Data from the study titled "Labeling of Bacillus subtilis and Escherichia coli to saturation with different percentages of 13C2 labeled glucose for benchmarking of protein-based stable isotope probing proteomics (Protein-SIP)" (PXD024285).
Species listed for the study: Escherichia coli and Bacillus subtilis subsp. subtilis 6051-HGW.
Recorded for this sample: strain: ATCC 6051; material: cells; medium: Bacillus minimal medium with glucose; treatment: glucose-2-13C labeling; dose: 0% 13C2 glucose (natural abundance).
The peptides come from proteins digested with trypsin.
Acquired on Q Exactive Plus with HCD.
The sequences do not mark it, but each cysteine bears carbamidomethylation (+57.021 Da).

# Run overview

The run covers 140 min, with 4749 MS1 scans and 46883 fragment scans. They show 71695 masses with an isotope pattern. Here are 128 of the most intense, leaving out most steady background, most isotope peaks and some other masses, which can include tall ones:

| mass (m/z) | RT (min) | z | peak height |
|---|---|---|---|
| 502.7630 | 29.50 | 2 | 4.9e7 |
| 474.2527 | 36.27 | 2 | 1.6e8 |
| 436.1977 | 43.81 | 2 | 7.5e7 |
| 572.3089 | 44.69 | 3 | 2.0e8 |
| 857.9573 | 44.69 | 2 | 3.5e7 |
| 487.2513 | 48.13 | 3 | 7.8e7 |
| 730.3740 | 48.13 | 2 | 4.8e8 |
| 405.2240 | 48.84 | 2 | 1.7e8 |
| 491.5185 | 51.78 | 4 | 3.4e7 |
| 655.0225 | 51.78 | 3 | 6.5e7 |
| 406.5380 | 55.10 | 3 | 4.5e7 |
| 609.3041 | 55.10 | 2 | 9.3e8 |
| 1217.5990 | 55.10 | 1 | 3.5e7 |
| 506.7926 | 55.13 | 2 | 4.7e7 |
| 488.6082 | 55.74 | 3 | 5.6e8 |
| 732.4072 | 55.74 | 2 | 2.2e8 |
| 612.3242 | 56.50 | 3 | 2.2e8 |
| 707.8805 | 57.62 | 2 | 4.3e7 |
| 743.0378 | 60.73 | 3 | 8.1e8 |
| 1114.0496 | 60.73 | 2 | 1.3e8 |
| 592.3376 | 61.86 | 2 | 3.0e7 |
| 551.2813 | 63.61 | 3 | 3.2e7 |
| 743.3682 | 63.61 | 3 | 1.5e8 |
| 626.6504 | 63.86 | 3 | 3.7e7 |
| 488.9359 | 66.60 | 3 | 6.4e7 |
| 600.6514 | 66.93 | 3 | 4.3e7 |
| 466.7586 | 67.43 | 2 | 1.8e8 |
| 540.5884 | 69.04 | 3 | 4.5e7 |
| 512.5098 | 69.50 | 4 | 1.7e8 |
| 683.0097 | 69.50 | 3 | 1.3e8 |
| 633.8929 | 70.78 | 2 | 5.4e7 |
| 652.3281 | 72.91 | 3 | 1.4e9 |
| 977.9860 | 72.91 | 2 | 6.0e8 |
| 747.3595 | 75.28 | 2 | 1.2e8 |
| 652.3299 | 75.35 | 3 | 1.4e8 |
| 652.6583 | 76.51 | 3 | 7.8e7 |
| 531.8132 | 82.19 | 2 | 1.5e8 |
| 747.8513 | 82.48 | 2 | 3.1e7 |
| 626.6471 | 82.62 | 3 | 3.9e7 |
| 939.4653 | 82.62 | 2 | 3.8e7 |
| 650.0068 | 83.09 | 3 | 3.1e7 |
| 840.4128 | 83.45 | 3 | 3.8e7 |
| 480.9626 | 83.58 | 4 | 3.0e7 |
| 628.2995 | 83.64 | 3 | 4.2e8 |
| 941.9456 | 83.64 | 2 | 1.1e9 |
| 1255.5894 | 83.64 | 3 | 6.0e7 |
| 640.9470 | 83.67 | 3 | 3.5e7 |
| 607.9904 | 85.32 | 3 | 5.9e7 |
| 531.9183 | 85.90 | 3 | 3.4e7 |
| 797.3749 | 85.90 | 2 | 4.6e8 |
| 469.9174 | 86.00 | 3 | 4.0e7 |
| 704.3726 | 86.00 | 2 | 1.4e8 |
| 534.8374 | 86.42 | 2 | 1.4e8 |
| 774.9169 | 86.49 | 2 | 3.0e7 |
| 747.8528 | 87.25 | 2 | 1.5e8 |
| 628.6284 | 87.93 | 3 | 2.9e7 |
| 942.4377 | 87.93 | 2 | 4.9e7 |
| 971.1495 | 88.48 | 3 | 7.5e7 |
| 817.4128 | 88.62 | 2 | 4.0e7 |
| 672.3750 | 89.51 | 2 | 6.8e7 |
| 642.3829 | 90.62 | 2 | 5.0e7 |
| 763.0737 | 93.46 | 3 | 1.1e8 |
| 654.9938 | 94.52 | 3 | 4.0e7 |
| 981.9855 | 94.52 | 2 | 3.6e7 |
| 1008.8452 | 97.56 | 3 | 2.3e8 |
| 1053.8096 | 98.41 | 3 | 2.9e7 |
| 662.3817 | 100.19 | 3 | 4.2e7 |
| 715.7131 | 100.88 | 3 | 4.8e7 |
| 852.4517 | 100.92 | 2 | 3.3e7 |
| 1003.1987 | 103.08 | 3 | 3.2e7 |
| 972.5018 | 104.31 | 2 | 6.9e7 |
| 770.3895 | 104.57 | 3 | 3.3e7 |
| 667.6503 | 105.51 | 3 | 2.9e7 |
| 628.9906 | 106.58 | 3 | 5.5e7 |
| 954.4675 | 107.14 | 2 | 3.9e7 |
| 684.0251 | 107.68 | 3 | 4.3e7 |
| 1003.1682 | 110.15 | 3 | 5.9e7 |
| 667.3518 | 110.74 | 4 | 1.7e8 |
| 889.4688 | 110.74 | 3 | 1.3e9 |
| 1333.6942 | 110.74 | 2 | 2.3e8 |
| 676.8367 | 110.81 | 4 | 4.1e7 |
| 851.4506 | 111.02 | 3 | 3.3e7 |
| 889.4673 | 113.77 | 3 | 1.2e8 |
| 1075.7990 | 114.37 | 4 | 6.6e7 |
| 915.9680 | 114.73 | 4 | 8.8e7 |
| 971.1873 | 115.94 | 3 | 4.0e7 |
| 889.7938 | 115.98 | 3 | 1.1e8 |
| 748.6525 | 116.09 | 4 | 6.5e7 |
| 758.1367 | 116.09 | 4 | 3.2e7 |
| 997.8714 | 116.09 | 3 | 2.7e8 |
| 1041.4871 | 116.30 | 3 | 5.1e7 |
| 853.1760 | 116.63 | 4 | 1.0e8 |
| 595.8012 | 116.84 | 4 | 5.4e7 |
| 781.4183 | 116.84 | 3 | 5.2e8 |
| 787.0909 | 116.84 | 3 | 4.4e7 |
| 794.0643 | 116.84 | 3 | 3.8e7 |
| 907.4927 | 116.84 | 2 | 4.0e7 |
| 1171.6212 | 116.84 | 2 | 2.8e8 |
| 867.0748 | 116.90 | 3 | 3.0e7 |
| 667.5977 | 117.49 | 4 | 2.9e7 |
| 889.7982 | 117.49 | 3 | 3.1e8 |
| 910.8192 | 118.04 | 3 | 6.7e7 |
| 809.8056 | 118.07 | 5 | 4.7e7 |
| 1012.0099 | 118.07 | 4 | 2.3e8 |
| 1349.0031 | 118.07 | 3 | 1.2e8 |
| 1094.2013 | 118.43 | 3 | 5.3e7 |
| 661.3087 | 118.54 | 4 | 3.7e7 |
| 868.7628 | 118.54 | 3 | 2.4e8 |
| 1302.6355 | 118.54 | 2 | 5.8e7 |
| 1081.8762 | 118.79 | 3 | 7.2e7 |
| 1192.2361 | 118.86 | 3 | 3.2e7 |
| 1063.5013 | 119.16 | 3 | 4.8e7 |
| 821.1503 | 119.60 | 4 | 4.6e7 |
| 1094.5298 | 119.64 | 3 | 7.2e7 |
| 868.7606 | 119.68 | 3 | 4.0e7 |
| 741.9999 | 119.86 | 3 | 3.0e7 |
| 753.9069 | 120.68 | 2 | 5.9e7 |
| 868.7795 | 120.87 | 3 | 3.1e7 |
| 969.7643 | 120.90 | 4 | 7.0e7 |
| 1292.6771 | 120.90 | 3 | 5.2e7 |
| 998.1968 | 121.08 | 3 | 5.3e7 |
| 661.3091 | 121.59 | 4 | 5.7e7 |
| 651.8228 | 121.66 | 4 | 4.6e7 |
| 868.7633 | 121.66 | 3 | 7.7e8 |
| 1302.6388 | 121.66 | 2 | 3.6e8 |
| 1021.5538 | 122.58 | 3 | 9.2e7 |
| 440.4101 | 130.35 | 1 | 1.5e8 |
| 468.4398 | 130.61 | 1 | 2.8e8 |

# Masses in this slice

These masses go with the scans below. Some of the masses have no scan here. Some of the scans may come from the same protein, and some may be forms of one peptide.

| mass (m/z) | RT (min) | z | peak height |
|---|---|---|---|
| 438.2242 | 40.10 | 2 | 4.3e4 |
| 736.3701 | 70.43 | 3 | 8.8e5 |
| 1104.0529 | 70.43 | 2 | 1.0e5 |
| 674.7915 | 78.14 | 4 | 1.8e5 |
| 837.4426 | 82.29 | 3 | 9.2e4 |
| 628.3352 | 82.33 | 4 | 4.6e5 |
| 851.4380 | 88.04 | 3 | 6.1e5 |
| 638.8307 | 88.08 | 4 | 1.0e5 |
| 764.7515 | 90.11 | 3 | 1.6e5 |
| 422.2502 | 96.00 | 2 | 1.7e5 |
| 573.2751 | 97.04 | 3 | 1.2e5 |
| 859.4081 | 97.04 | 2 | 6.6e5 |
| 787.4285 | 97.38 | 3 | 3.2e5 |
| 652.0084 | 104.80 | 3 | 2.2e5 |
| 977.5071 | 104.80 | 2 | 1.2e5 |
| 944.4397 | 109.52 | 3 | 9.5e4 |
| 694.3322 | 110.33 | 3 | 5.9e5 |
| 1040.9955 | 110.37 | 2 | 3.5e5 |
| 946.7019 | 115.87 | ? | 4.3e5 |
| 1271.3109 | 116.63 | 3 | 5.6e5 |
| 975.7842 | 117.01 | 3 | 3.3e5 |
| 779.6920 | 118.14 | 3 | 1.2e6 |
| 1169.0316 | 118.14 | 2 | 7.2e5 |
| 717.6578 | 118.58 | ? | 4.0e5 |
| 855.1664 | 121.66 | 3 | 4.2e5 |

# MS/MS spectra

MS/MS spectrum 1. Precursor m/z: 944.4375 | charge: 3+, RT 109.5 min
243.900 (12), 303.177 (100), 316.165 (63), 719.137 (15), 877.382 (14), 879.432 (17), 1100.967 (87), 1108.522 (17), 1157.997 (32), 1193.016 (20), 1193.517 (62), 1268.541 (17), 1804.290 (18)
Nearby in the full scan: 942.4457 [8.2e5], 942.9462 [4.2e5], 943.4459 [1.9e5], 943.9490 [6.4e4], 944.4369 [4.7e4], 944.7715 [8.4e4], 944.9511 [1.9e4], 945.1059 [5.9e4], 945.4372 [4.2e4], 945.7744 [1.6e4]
Fragment matches:
303.177  y2+
879.432  y7+
1100.967  y18++
1193.016  y20++
316.165  b3-H2O+
Sequence: FSVLALGDSSYEFFCQTGKEFDQR
Match probability: 0.60
Next best: something unlisted [0.40]
Source protein: Sulfite reductase [NADPH] flavoprotein alpha-component (cysJ, O32214), if the peptide is right

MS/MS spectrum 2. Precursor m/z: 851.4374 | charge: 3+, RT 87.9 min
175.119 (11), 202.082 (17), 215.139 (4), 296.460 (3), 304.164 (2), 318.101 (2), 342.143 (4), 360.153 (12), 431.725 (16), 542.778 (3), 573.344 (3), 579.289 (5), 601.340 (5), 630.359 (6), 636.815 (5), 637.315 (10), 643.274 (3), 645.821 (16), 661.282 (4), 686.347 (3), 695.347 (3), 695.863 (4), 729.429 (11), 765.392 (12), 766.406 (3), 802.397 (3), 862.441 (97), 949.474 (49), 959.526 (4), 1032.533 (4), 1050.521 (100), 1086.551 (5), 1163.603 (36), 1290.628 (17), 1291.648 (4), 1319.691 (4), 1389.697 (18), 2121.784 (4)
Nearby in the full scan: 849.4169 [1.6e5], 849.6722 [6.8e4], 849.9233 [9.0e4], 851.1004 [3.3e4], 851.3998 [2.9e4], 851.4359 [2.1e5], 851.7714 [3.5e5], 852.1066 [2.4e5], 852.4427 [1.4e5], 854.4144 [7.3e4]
Fragment matches:
175.119  y1+
304.164  y2+
579.289  y4+
765.392  y6+
862.441  y7+
431.725  y7++
949.474  y8+
1050.521  y9+
1163.603  y10+
1319.691  y12+
202.082  b2+
360.153  b4+
661.282  b7+
1086.551  b11+
1290.628  b13+
645.821  b13++
1389.697  b14+
695.347  b14++
342.143  b4-H2O+
643.274  b7-H2O+
636.815  b13-H2O++
637.315  b13-NH3++
686.347  b14-H2O++
215.139  int. IT
Sequence: NSGTATEKPSLFGVITSPSVQFER
Match probability: 0.99
Next best: n/a
Source protein: Membrane protein YknW (yknW, O31709)

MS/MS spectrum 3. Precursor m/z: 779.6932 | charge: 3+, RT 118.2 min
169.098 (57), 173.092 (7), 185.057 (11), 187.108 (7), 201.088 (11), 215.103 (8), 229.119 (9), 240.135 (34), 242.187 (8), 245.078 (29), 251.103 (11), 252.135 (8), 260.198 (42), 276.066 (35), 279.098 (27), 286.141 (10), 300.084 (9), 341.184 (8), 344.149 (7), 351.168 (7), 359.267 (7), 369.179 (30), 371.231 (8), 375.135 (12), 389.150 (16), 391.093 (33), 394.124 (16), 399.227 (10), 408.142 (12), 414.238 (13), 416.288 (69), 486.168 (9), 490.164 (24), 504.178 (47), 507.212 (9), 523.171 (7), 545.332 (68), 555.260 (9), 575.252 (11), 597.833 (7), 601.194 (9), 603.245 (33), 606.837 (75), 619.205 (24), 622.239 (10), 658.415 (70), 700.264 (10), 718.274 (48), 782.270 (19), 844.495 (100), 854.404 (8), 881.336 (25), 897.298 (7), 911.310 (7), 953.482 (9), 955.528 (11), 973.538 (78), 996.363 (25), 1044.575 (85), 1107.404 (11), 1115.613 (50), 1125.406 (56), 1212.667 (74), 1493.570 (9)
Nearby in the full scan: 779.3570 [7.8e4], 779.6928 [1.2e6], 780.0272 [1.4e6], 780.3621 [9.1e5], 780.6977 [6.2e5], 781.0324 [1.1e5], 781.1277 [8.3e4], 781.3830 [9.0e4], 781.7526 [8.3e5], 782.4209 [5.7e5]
Fragment matches:
260.198  y2+
359.267  y3+
416.288  y4+
545.332  y5+
658.415  y6+
844.495  y7+
973.538  y8+
1044.575  y9+
1115.613  y10+
1212.667  y11+
606.837  y11++
215.103  b2+
375.135  b3+
490.164  b4+
603.245  b5+
718.274  b6+
881.336  b7+
996.363  b8+
1125.406  b9+
1493.570  b13+
242.187  y2-H2O+
414.238  y7-NH3++
955.528  y8-H2O+
597.833  y11-H2O++
700.264  b6-H2O+
1107.404  b9-H2O+
187.108  a2+
575.252  a5+
169.098  int. PA
173.092  int. AE-CO
201.088  int. AE
229.119  int. DL
240.135  int. PAA
245.078  int. DE
251.103  int. DY-CO
276.066  int. DC
279.098  int. DY
286.141  int. EGV
344.149  int. DLD
369.179  int. EPAA
389.150  int. CDL
391.093  int. DCD
394.124  int. DYD
399.227  int. LEGV
408.142  int. YDE
504.178  int. DCDL
507.212  int. DLDY
523.171  int. DYDE
555.260  int. PAAEW
Sequence: VDCDLDYDEPAAEWLEGVLK
Match probability: 0.99
Next best: n/a
Source protein: Sulfite reductase [NADPH] flavoprotein alpha-component (cysJ, O32214)

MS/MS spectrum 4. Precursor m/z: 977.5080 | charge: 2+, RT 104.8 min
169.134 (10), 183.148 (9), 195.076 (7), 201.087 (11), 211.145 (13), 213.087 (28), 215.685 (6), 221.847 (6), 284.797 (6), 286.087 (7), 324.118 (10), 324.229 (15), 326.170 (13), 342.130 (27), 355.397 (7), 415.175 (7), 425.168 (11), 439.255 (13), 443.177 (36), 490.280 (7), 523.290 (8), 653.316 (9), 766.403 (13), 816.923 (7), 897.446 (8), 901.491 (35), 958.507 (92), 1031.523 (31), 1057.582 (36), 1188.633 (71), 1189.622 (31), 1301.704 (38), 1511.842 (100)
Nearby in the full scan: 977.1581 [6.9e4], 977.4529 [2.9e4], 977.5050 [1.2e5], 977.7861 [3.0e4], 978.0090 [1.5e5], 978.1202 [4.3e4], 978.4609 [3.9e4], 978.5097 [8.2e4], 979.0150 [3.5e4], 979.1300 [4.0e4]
Fragment matches:
490.280  y4+
901.491  y9+
958.507  y10+
1057.582  y11+
1188.633  y12+
1301.704  y13+
1511.842  y15+
213.087  b2+
342.130  b3+
443.177  b4+
653.316  b6+
766.403  b7+
897.446  b8+
195.076  b2-H2O+
324.118  b3-H2O+
425.168  b4-H2O+
183.148  int. PI-CO
211.145  int. PI
324.229  int. PII
Sequence: DPETPIIMVGPGTGVAPFR
Match probability: 0.99
Next best: n/a
Source protein: Sulfite reductase [NADPH] flavoprotein alpha-component (cysJ, O32214) (or a close relative)

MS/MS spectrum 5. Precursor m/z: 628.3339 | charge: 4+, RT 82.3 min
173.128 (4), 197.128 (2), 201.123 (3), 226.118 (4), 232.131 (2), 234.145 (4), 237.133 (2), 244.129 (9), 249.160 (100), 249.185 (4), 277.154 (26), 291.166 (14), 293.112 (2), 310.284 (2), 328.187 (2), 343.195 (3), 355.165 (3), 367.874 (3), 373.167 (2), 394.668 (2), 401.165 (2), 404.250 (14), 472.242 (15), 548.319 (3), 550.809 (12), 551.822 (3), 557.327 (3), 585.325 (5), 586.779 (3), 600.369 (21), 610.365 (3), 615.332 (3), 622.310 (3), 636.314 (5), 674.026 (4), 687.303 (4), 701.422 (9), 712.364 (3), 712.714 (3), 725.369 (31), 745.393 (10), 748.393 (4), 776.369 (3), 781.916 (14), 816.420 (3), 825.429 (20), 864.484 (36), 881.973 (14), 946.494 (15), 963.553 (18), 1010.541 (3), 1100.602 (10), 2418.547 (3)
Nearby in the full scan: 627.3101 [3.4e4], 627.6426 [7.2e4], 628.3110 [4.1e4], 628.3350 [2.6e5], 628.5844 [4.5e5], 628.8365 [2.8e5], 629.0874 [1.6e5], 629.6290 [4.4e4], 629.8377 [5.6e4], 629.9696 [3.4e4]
Fragment matches:
234.145  y2+
291.166  y3+
404.250  y4+
600.369  y6+
701.422  y7+
864.484  y8+
963.553  y9+
1100.602  y10+
550.809  y10++
615.332  y11++
725.369  y13++
781.916  y14++
825.429  y15++
881.973  y16++
946.494  y17++
1010.541  y18++
674.026  y18+++
712.364  y19+++
745.393  y20+++
277.154  b2+
748.393  b6+
816.420  y15-H2O++
249.160  a2+
173.128  int. IS-CO
197.128  int. PV
201.123  int. IS
237.133  int. HV
244.129  int. DK
293.112  int. YE
328.187  int. IVD
343.195  int. VDK
472.242  int. VDKE
Sequence: YIVDKEISLGYEHVYTPVLGSK
Match probability: 0.99
Next best: n/a
Source protein: Threonine--tRNA ligase 1 (thrS, P18255)

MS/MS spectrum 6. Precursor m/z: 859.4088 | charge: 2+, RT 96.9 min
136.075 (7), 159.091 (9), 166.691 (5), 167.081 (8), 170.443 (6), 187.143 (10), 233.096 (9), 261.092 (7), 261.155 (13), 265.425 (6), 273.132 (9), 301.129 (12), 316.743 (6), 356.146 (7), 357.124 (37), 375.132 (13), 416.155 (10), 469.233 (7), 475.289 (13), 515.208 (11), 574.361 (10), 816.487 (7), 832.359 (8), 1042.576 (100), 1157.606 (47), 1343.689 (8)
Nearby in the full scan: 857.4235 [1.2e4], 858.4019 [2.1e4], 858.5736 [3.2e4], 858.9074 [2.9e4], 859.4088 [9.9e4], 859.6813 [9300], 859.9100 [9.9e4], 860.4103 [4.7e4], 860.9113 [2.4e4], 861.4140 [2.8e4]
Fragment matches:
261.155  y2+
475.289  y4+
574.361  y5+
816.487  y7+
1042.576  y9+
1157.606  y10+
1343.689  y11+
261.092  b2+
375.132  b3+
357.124  b3-H2O+
233.096  a2+
301.129  int. NW
356.146  int. PEE
416.155  int. NWD
469.233  int. PEEI
159.091  Imm-W
Sequence: EMNWDPEEIVTLNK
Match probability: 0.99
Next best: n/a
Source protein: Sulfite reductase [NADPH] flavoprotein alpha-component (cysJ, O32214)

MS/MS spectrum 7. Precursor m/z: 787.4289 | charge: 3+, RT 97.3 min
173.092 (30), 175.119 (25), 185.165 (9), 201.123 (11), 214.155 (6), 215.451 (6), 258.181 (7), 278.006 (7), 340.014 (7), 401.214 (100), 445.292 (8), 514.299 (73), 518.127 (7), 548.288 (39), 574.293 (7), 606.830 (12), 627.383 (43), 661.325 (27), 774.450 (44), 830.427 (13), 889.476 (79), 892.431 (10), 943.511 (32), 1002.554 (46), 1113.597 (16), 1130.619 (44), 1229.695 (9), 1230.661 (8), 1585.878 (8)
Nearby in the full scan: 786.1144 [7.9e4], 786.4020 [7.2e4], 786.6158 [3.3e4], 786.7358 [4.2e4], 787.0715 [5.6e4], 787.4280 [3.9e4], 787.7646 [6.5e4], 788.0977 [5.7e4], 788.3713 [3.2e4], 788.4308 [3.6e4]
Fragment matches:
175.119  y1+
401.214  y3+
514.299  y4+
627.383  y5+
774.450  y6+
889.476  y7+
1002.554  y8+
1130.619  y9+
1229.695  y10+
173.092  b2+
830.427  b8+
943.511  b9+
1230.661  b12+
606.830  b12-H2O++
258.181  a3+
201.123  int. LS
Sequence: TAIGKEETLSTVQLDFLLPER
Match probability: 0.99
Next best: n/a
Source protein: Threonine--tRNA ligase 1 (thrS, P18255)

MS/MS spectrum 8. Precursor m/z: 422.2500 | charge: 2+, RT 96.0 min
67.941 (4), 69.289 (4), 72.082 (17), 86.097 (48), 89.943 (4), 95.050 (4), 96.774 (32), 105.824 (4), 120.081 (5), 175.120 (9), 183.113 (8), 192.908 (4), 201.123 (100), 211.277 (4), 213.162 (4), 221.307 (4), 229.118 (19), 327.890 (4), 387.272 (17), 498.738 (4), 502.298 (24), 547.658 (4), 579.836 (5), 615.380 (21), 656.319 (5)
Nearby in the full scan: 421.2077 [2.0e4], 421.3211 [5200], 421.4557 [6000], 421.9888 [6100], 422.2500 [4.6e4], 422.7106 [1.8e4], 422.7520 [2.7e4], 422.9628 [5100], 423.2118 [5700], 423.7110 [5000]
Fragment matches:
175.120  y1+
387.272  y3+
502.298  y4+
615.380  y5+
229.118  b2+
201.123  a2+
72.082  Imm-V
86.097  Imm-L/I
Sequence: DLLDLVR
Match probability: 0.95
Next best: n/a
Source protein: Sulfite reductase [NADPH] flavoprotein alpha-component (cysJ, O32214)

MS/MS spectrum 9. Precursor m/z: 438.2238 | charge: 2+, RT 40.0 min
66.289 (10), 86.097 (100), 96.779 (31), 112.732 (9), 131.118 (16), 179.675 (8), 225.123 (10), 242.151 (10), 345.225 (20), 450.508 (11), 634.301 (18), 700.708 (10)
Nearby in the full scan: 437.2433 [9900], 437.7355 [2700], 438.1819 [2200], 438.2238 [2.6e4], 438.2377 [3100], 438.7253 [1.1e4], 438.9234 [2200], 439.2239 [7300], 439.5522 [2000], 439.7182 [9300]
Fragment matches:
345.225  y3+
634.301  y5+
242.151  b2+
225.123  b2-NH3+
86.097  Imm-L/I
Sequence: LQCEGLR
Match probability: 0.85
Next best: something unlisted [0.15]
Source protein: Threonine--tRNA ligase 1 (thrS, P18255)

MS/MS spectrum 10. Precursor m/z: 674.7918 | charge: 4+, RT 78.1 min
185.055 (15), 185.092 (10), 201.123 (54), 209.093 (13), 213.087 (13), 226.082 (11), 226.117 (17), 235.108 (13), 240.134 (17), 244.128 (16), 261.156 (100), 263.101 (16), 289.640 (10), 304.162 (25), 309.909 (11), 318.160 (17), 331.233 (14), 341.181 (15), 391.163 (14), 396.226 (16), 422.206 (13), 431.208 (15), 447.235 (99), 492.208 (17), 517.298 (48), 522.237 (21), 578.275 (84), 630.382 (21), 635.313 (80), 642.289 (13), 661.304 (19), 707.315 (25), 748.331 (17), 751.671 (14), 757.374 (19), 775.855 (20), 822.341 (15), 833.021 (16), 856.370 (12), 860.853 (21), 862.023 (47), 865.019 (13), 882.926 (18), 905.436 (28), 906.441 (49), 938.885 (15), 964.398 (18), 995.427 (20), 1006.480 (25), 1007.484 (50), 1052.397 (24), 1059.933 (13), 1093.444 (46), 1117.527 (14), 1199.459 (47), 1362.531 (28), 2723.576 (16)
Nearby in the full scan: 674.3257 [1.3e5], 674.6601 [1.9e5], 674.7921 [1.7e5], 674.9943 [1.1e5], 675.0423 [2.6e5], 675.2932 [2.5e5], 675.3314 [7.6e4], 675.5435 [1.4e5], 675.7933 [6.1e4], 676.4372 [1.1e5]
Fragment matches:
261.156  y2+
447.235  y3+
578.275  y4+
289.640  y4++
707.315  y5+
822.341  y6+
1052.397  y8+
1199.459  y9+
1362.531  y10+
860.853  y13++
201.123  b2+
635.313  b5+
318.160  b5++
431.208  b7++
995.427  b16++
1059.933  b17++
244.128  y2-NH3+
422.206  b7-H2O++
185.092  int. DP-CO
213.087  int. DP
Sequence: LSYRDPEDTEKYFDDDEMWNK
Match probability: 0.99
Next best: n/a
Source protein: Threonine--tRNA ligase 1 (thrS, P18255)
Probable co-eluting peptide: FDQTPALNQTCDIGEIAK [z=3] - b2+ 263.101, y3+ 331.233, b3+ 391.163, b4+ 492.208, y5+ 517.298, y6+ 630.382, y8+ 905.436, y9+ 1006.480

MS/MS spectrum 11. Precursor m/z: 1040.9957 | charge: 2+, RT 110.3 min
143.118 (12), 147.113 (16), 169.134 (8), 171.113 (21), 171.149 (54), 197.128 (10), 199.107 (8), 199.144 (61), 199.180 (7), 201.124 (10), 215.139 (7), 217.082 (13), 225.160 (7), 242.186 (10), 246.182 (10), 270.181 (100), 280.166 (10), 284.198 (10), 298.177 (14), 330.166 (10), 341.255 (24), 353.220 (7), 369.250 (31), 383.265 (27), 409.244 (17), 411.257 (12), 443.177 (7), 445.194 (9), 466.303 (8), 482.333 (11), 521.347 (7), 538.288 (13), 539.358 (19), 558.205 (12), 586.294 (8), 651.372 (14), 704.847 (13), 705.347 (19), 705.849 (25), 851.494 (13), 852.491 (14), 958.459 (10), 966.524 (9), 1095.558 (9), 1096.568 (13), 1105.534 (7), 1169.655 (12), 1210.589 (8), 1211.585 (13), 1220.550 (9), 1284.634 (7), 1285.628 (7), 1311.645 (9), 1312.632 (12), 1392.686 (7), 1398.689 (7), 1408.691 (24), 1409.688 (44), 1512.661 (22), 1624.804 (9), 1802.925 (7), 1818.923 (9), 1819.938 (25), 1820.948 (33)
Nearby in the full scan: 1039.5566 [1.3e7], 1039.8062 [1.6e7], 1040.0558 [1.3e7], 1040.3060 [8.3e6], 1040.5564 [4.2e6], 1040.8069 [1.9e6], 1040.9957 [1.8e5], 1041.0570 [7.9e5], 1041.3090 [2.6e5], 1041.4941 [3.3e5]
Fragment matches:
586.294  y4+
958.459  y8+
1105.534  y9+
1220.550  y10+
1512.661  y12+
199.180  a2+
Sequence: LIQDVYEDFGLSDYTFR
Match probability: 0.90
Next best: n/a
Source protein: Threonine--tRNA ligase 1 (thrS, P18255)

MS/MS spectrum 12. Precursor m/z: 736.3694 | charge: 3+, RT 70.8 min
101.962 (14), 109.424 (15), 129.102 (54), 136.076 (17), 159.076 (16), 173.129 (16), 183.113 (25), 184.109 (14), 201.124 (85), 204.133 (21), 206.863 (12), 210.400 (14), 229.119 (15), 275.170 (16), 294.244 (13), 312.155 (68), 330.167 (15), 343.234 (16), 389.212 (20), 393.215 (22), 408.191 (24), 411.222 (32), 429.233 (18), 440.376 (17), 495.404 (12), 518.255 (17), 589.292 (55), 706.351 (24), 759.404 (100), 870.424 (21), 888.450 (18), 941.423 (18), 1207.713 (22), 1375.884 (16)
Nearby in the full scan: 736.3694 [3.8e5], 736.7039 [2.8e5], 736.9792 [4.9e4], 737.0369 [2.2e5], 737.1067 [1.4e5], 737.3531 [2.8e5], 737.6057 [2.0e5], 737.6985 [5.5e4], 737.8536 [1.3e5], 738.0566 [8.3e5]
Fragment matches:
204.133  y2+
275.170  y3+
389.212  y4+
518.255  y5+
589.292  y6+
759.404  y8+
229.119  b2+
330.167  b3+
429.233  b4+
129.102  y1-H2O+
870.424  y9-NH3+
312.155  b3-H2O+
411.222  b4-H2O+
201.124  a2+
159.076  int. TG
136.076  Imm-Y
Sequence: EVTVLYGSQTGNAQGLAENAGK
Match probability: 0.90
Next best: n/a
Source protein: Sulfite reductase [NADPH] flavoprotein alpha-component (cysJ, O32214)

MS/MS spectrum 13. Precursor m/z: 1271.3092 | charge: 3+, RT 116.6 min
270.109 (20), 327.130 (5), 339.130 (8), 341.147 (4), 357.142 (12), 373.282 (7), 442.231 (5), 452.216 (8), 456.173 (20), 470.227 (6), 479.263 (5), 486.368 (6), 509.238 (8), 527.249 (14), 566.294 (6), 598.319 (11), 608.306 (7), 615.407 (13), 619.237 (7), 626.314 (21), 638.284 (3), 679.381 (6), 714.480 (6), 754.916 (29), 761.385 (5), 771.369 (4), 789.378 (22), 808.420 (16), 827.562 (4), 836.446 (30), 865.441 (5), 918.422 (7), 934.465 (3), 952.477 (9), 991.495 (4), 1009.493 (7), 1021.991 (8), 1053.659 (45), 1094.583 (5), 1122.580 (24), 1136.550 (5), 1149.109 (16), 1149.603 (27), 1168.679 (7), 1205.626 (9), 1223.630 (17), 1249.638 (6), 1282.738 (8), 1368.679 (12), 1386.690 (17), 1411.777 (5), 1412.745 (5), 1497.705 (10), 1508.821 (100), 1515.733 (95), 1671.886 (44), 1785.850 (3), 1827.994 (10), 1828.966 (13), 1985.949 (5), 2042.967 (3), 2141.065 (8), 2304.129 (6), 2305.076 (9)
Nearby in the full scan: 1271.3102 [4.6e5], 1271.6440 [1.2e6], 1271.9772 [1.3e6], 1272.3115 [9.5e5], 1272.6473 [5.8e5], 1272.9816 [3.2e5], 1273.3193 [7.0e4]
Fragment matches:
373.282  y3+
486.368  y4+
615.407  y5+
714.480  y6+
827.562  y7+
1053.659  y9+
1168.679  y10+
1282.738  y11+
1411.777  y12+
1508.821  y13+
754.916  y13++
1671.886  y14+
836.446  y14++
1827.994  y16+
1149.109  y21++
479.263  b4+
566.294  b5+
679.381  b6+
808.420  b7+
865.441  b8+
952.477  b9+
1009.493  b10+
1122.580  b11+
1223.630  b12+
1386.690  b13+
1515.733  b14+
2141.065  b21+
2304.129  b22+
934.465  b9-H2O+
991.495  b10-H2O+
1205.626  b12-H2O+
1368.679  b13-H2O+
1497.705  b14-H2O+
1094.583  a11+
270.109  int. PGD
327.130  int. NDP
341.147  int. PEN
357.142  int. PGDS
456.173  int. PEND
470.227  int. PGDSL
527.249  int. PGDSLG
1149.603  y21++ isotope
Sequence: HVELSLEGSGLTYEPGDSLGVYPENDPELVELLLK
Match probability: 0.99
Next best: n/a
Source protein: Sulfite reductase [NADPH] flavoprotein alpha-component (cysJ, O32214)

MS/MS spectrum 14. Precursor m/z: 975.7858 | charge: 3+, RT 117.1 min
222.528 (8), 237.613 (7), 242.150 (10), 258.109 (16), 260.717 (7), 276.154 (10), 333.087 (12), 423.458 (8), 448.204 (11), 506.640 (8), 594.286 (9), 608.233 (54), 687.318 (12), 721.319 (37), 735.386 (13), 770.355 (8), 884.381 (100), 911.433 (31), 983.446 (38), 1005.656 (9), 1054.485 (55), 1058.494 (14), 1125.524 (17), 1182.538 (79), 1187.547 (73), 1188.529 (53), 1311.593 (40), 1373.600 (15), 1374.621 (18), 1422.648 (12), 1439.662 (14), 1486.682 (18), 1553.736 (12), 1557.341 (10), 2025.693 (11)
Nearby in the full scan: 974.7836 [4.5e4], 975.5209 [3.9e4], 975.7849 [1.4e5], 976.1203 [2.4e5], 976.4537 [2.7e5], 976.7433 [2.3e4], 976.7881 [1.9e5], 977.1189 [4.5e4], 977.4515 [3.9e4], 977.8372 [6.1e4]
Fragment matches:
276.154  y2+
448.204  y4+
608.233  y5+
721.319  y6+
884.381  y7+
983.446  y8+
1054.485  y9+
1125.524  y10+
1182.538  y11+
1311.593  y12+
1439.662  y13+
911.433  b8+
1058.494  b9+
1187.547  b10+
594.286  b10++
1373.600  b11+
687.318  b11++
1486.682  b12+
1422.648  y13-NH3+
242.150  int. LQ
258.109  int. QE
333.087  int. CGD
Sequence: MLEHSAELFEWLQEGAAVYICGDEK
Match probability: 0.99
Next best: n/a
Source protein: Sulfite reductase [NADPH] flavoprotein alpha-component (cysJ, O32214)

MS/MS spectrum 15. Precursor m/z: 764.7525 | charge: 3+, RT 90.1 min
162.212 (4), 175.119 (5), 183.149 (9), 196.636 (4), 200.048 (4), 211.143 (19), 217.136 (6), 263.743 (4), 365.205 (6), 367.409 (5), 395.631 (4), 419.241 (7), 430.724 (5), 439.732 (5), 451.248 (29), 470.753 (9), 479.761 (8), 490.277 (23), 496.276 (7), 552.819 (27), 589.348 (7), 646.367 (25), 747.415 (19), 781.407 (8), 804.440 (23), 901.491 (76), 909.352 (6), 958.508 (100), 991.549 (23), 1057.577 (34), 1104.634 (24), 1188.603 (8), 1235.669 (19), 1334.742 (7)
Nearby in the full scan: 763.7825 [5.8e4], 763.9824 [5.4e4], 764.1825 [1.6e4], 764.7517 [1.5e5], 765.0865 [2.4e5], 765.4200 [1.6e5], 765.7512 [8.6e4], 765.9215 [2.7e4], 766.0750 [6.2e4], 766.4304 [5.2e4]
Compared with scan 4, the neutral mass is about 338.23 Da heavier. The peaks in common include that scan's y4+, y9+, y10+ and y11+. Moved by the same mass: scan 4's b4+ to 781.407 (b7+ here), b6+ to 991.549 (b9+ here), b7+ to 1104.634 (b10+ here), b8+ to 1235.669 (b11+ here).
Fragment matches:
175.119  y1+
419.241  y3+
490.277  y4+
589.348  y5+
646.367  y6+
747.415  y7+
804.440  y8+
901.491  y9+
451.248  y9++
958.508  y10+
479.761  y10++
1057.577  y11+
1188.603  y12+
211.143  b2+
781.407  b7+
439.732  b8++
991.549  b9+
496.276  b9++
1104.634  b10+
552.819  b10++
1235.669  b11+
1334.742  b12+
365.205  y7-H2O++
470.753  y10-H2O++
430.724  b8-H2O++
183.149  a2+
Sequence: LPKDPETPIIMVGPGTGVAPFR
Match probability: 0.99
Next best: n/a
Source protein: Sulfite reductase [NADPH] flavoprotein alpha-component (cysJ, O32214) (or a close relative)

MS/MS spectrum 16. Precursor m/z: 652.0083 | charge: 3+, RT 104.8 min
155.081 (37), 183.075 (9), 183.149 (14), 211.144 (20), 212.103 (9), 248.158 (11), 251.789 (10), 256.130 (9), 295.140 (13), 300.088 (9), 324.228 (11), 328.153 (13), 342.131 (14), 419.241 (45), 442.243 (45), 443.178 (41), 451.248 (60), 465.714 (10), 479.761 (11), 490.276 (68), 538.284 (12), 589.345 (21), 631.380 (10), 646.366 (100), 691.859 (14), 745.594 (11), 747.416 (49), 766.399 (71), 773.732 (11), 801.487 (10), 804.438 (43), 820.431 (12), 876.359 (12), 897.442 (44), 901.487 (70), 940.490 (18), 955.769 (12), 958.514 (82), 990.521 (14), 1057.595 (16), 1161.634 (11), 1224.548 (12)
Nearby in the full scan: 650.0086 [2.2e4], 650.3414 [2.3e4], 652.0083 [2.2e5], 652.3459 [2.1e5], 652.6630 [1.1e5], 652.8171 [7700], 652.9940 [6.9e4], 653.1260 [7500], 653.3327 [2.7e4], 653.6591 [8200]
Same neutral mass as scan 4, at another charge and at about the same time. Shared peaks include that scan's b3+, b4+, b7+, b8+, y4+, y9+ and y10+.
Fragment matches:
419.241  y3+
490.276  y4+
589.345  y5+
646.366  y6+
747.416  y7+
804.438  y8+
901.487  y9+
451.248  y9++
958.514  y10+
479.761  y10++
342.131  b3+
443.178  b4+
766.399  b7+
897.442  b8+
442.243  y9-H2O++
155.081  int. GP
183.149  int. PI-CO
211.144  int. PI
212.103  int. GPG
256.130  int. PGT
324.228  int. PII
328.153  int. PET
538.284  int. PETPI
Sequence: DPETPIIMVGPGTGVAPFR
Match probability: 0.99
Next best: n/a
Source protein: Sulfite reductase [NADPH] flavoprotein alpha-component (cysJ, O32214) (or a close relative)

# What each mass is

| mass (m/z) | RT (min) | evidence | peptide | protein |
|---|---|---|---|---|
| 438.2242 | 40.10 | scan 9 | LQCEGLR | thrS |
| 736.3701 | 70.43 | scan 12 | EVTVLYGSQTGNAQGLAENAGK | cysJ |
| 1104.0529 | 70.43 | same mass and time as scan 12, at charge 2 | EVTVLYGSQTGNAQGLAENAGK | cysJ |
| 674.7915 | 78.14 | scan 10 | LSYRDPEDTEKYFDDDEMWNK | thrS |
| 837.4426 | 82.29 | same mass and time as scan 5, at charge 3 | YIVDKEISLGYEHVYTPVLGSK | thrS |
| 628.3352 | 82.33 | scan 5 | YIVDKEISLGYEHVYTPVLGSK | thrS |
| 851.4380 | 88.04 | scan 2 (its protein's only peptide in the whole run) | NSGTATEKPSLFGVITSPSVQFER | yknW (rests on one peptide) |
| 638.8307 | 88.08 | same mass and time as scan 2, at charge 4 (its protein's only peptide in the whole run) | NSGTATEKPSLFGVITSPSVQFER | yknW (rests on one peptide) |
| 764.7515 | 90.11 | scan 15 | LPKDPETPIIMVGPGTGVAPFR | cysJ (or a close relative) |
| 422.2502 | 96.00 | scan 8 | DLLDLVR | cysJ |
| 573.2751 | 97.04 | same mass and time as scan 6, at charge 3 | EMNWDPEEIVTLNK | cysJ |
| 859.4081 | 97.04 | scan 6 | EMNWDPEEIVTLNK | cysJ |
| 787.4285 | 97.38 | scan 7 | TAIGKEETLSTVQLDFLLPER | thrS |
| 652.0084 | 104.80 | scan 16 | DPETPIIMVGPGTGVAPFR | cysJ (or a close relative) |
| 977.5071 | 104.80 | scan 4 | DPETPIIMVGPGTGVAPFR | cysJ (or a close relative) |
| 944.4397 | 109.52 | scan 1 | FSVLALGDSSYEFFCQTGKEFDQR (uncertain) | cysJ, if the peptide is right |
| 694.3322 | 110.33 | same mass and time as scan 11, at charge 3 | LIQDVYEDFGLSDYTFR | thrS |
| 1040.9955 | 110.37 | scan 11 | LIQDVYEDFGLSDYTFR | thrS |
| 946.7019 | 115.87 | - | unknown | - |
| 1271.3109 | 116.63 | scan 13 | HVELSLEGSGLTYEPGDSLGVYPENDPELVELLLK | cysJ |
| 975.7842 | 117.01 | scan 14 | MLEHSAELFEWLQEGAAVYICGDEK | cysJ |
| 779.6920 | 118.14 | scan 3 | VDCDLDYDEPAAEWLEGVLK | cysJ |
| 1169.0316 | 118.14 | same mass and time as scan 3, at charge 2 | VDCDLDYDEPAAEWLEGVLK | cysJ |
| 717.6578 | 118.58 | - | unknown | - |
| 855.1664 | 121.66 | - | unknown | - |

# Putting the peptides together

- Scans 3, 4, 6, 8, 12, 13, 14, 15 and 16: 8 peptides of Sulfite reductase [NADPH] flavoprotein alpha-component (cysJ, O32214). These scans cover residues 67-88, 188-207, 259-307, 364-370, 453-474 and 538-562 of its 605 residues. 2 of the peptides could also come from a close relative. Scan 1 may belong here too.
- Scans 5, 7, 9, 10 and 11: 5 peptides of Threonine--tRNA ligase 1 (thrS, P18255). These scans cover residues 283-304, 407-444, 480-500 and 571-577 of its 643 residues.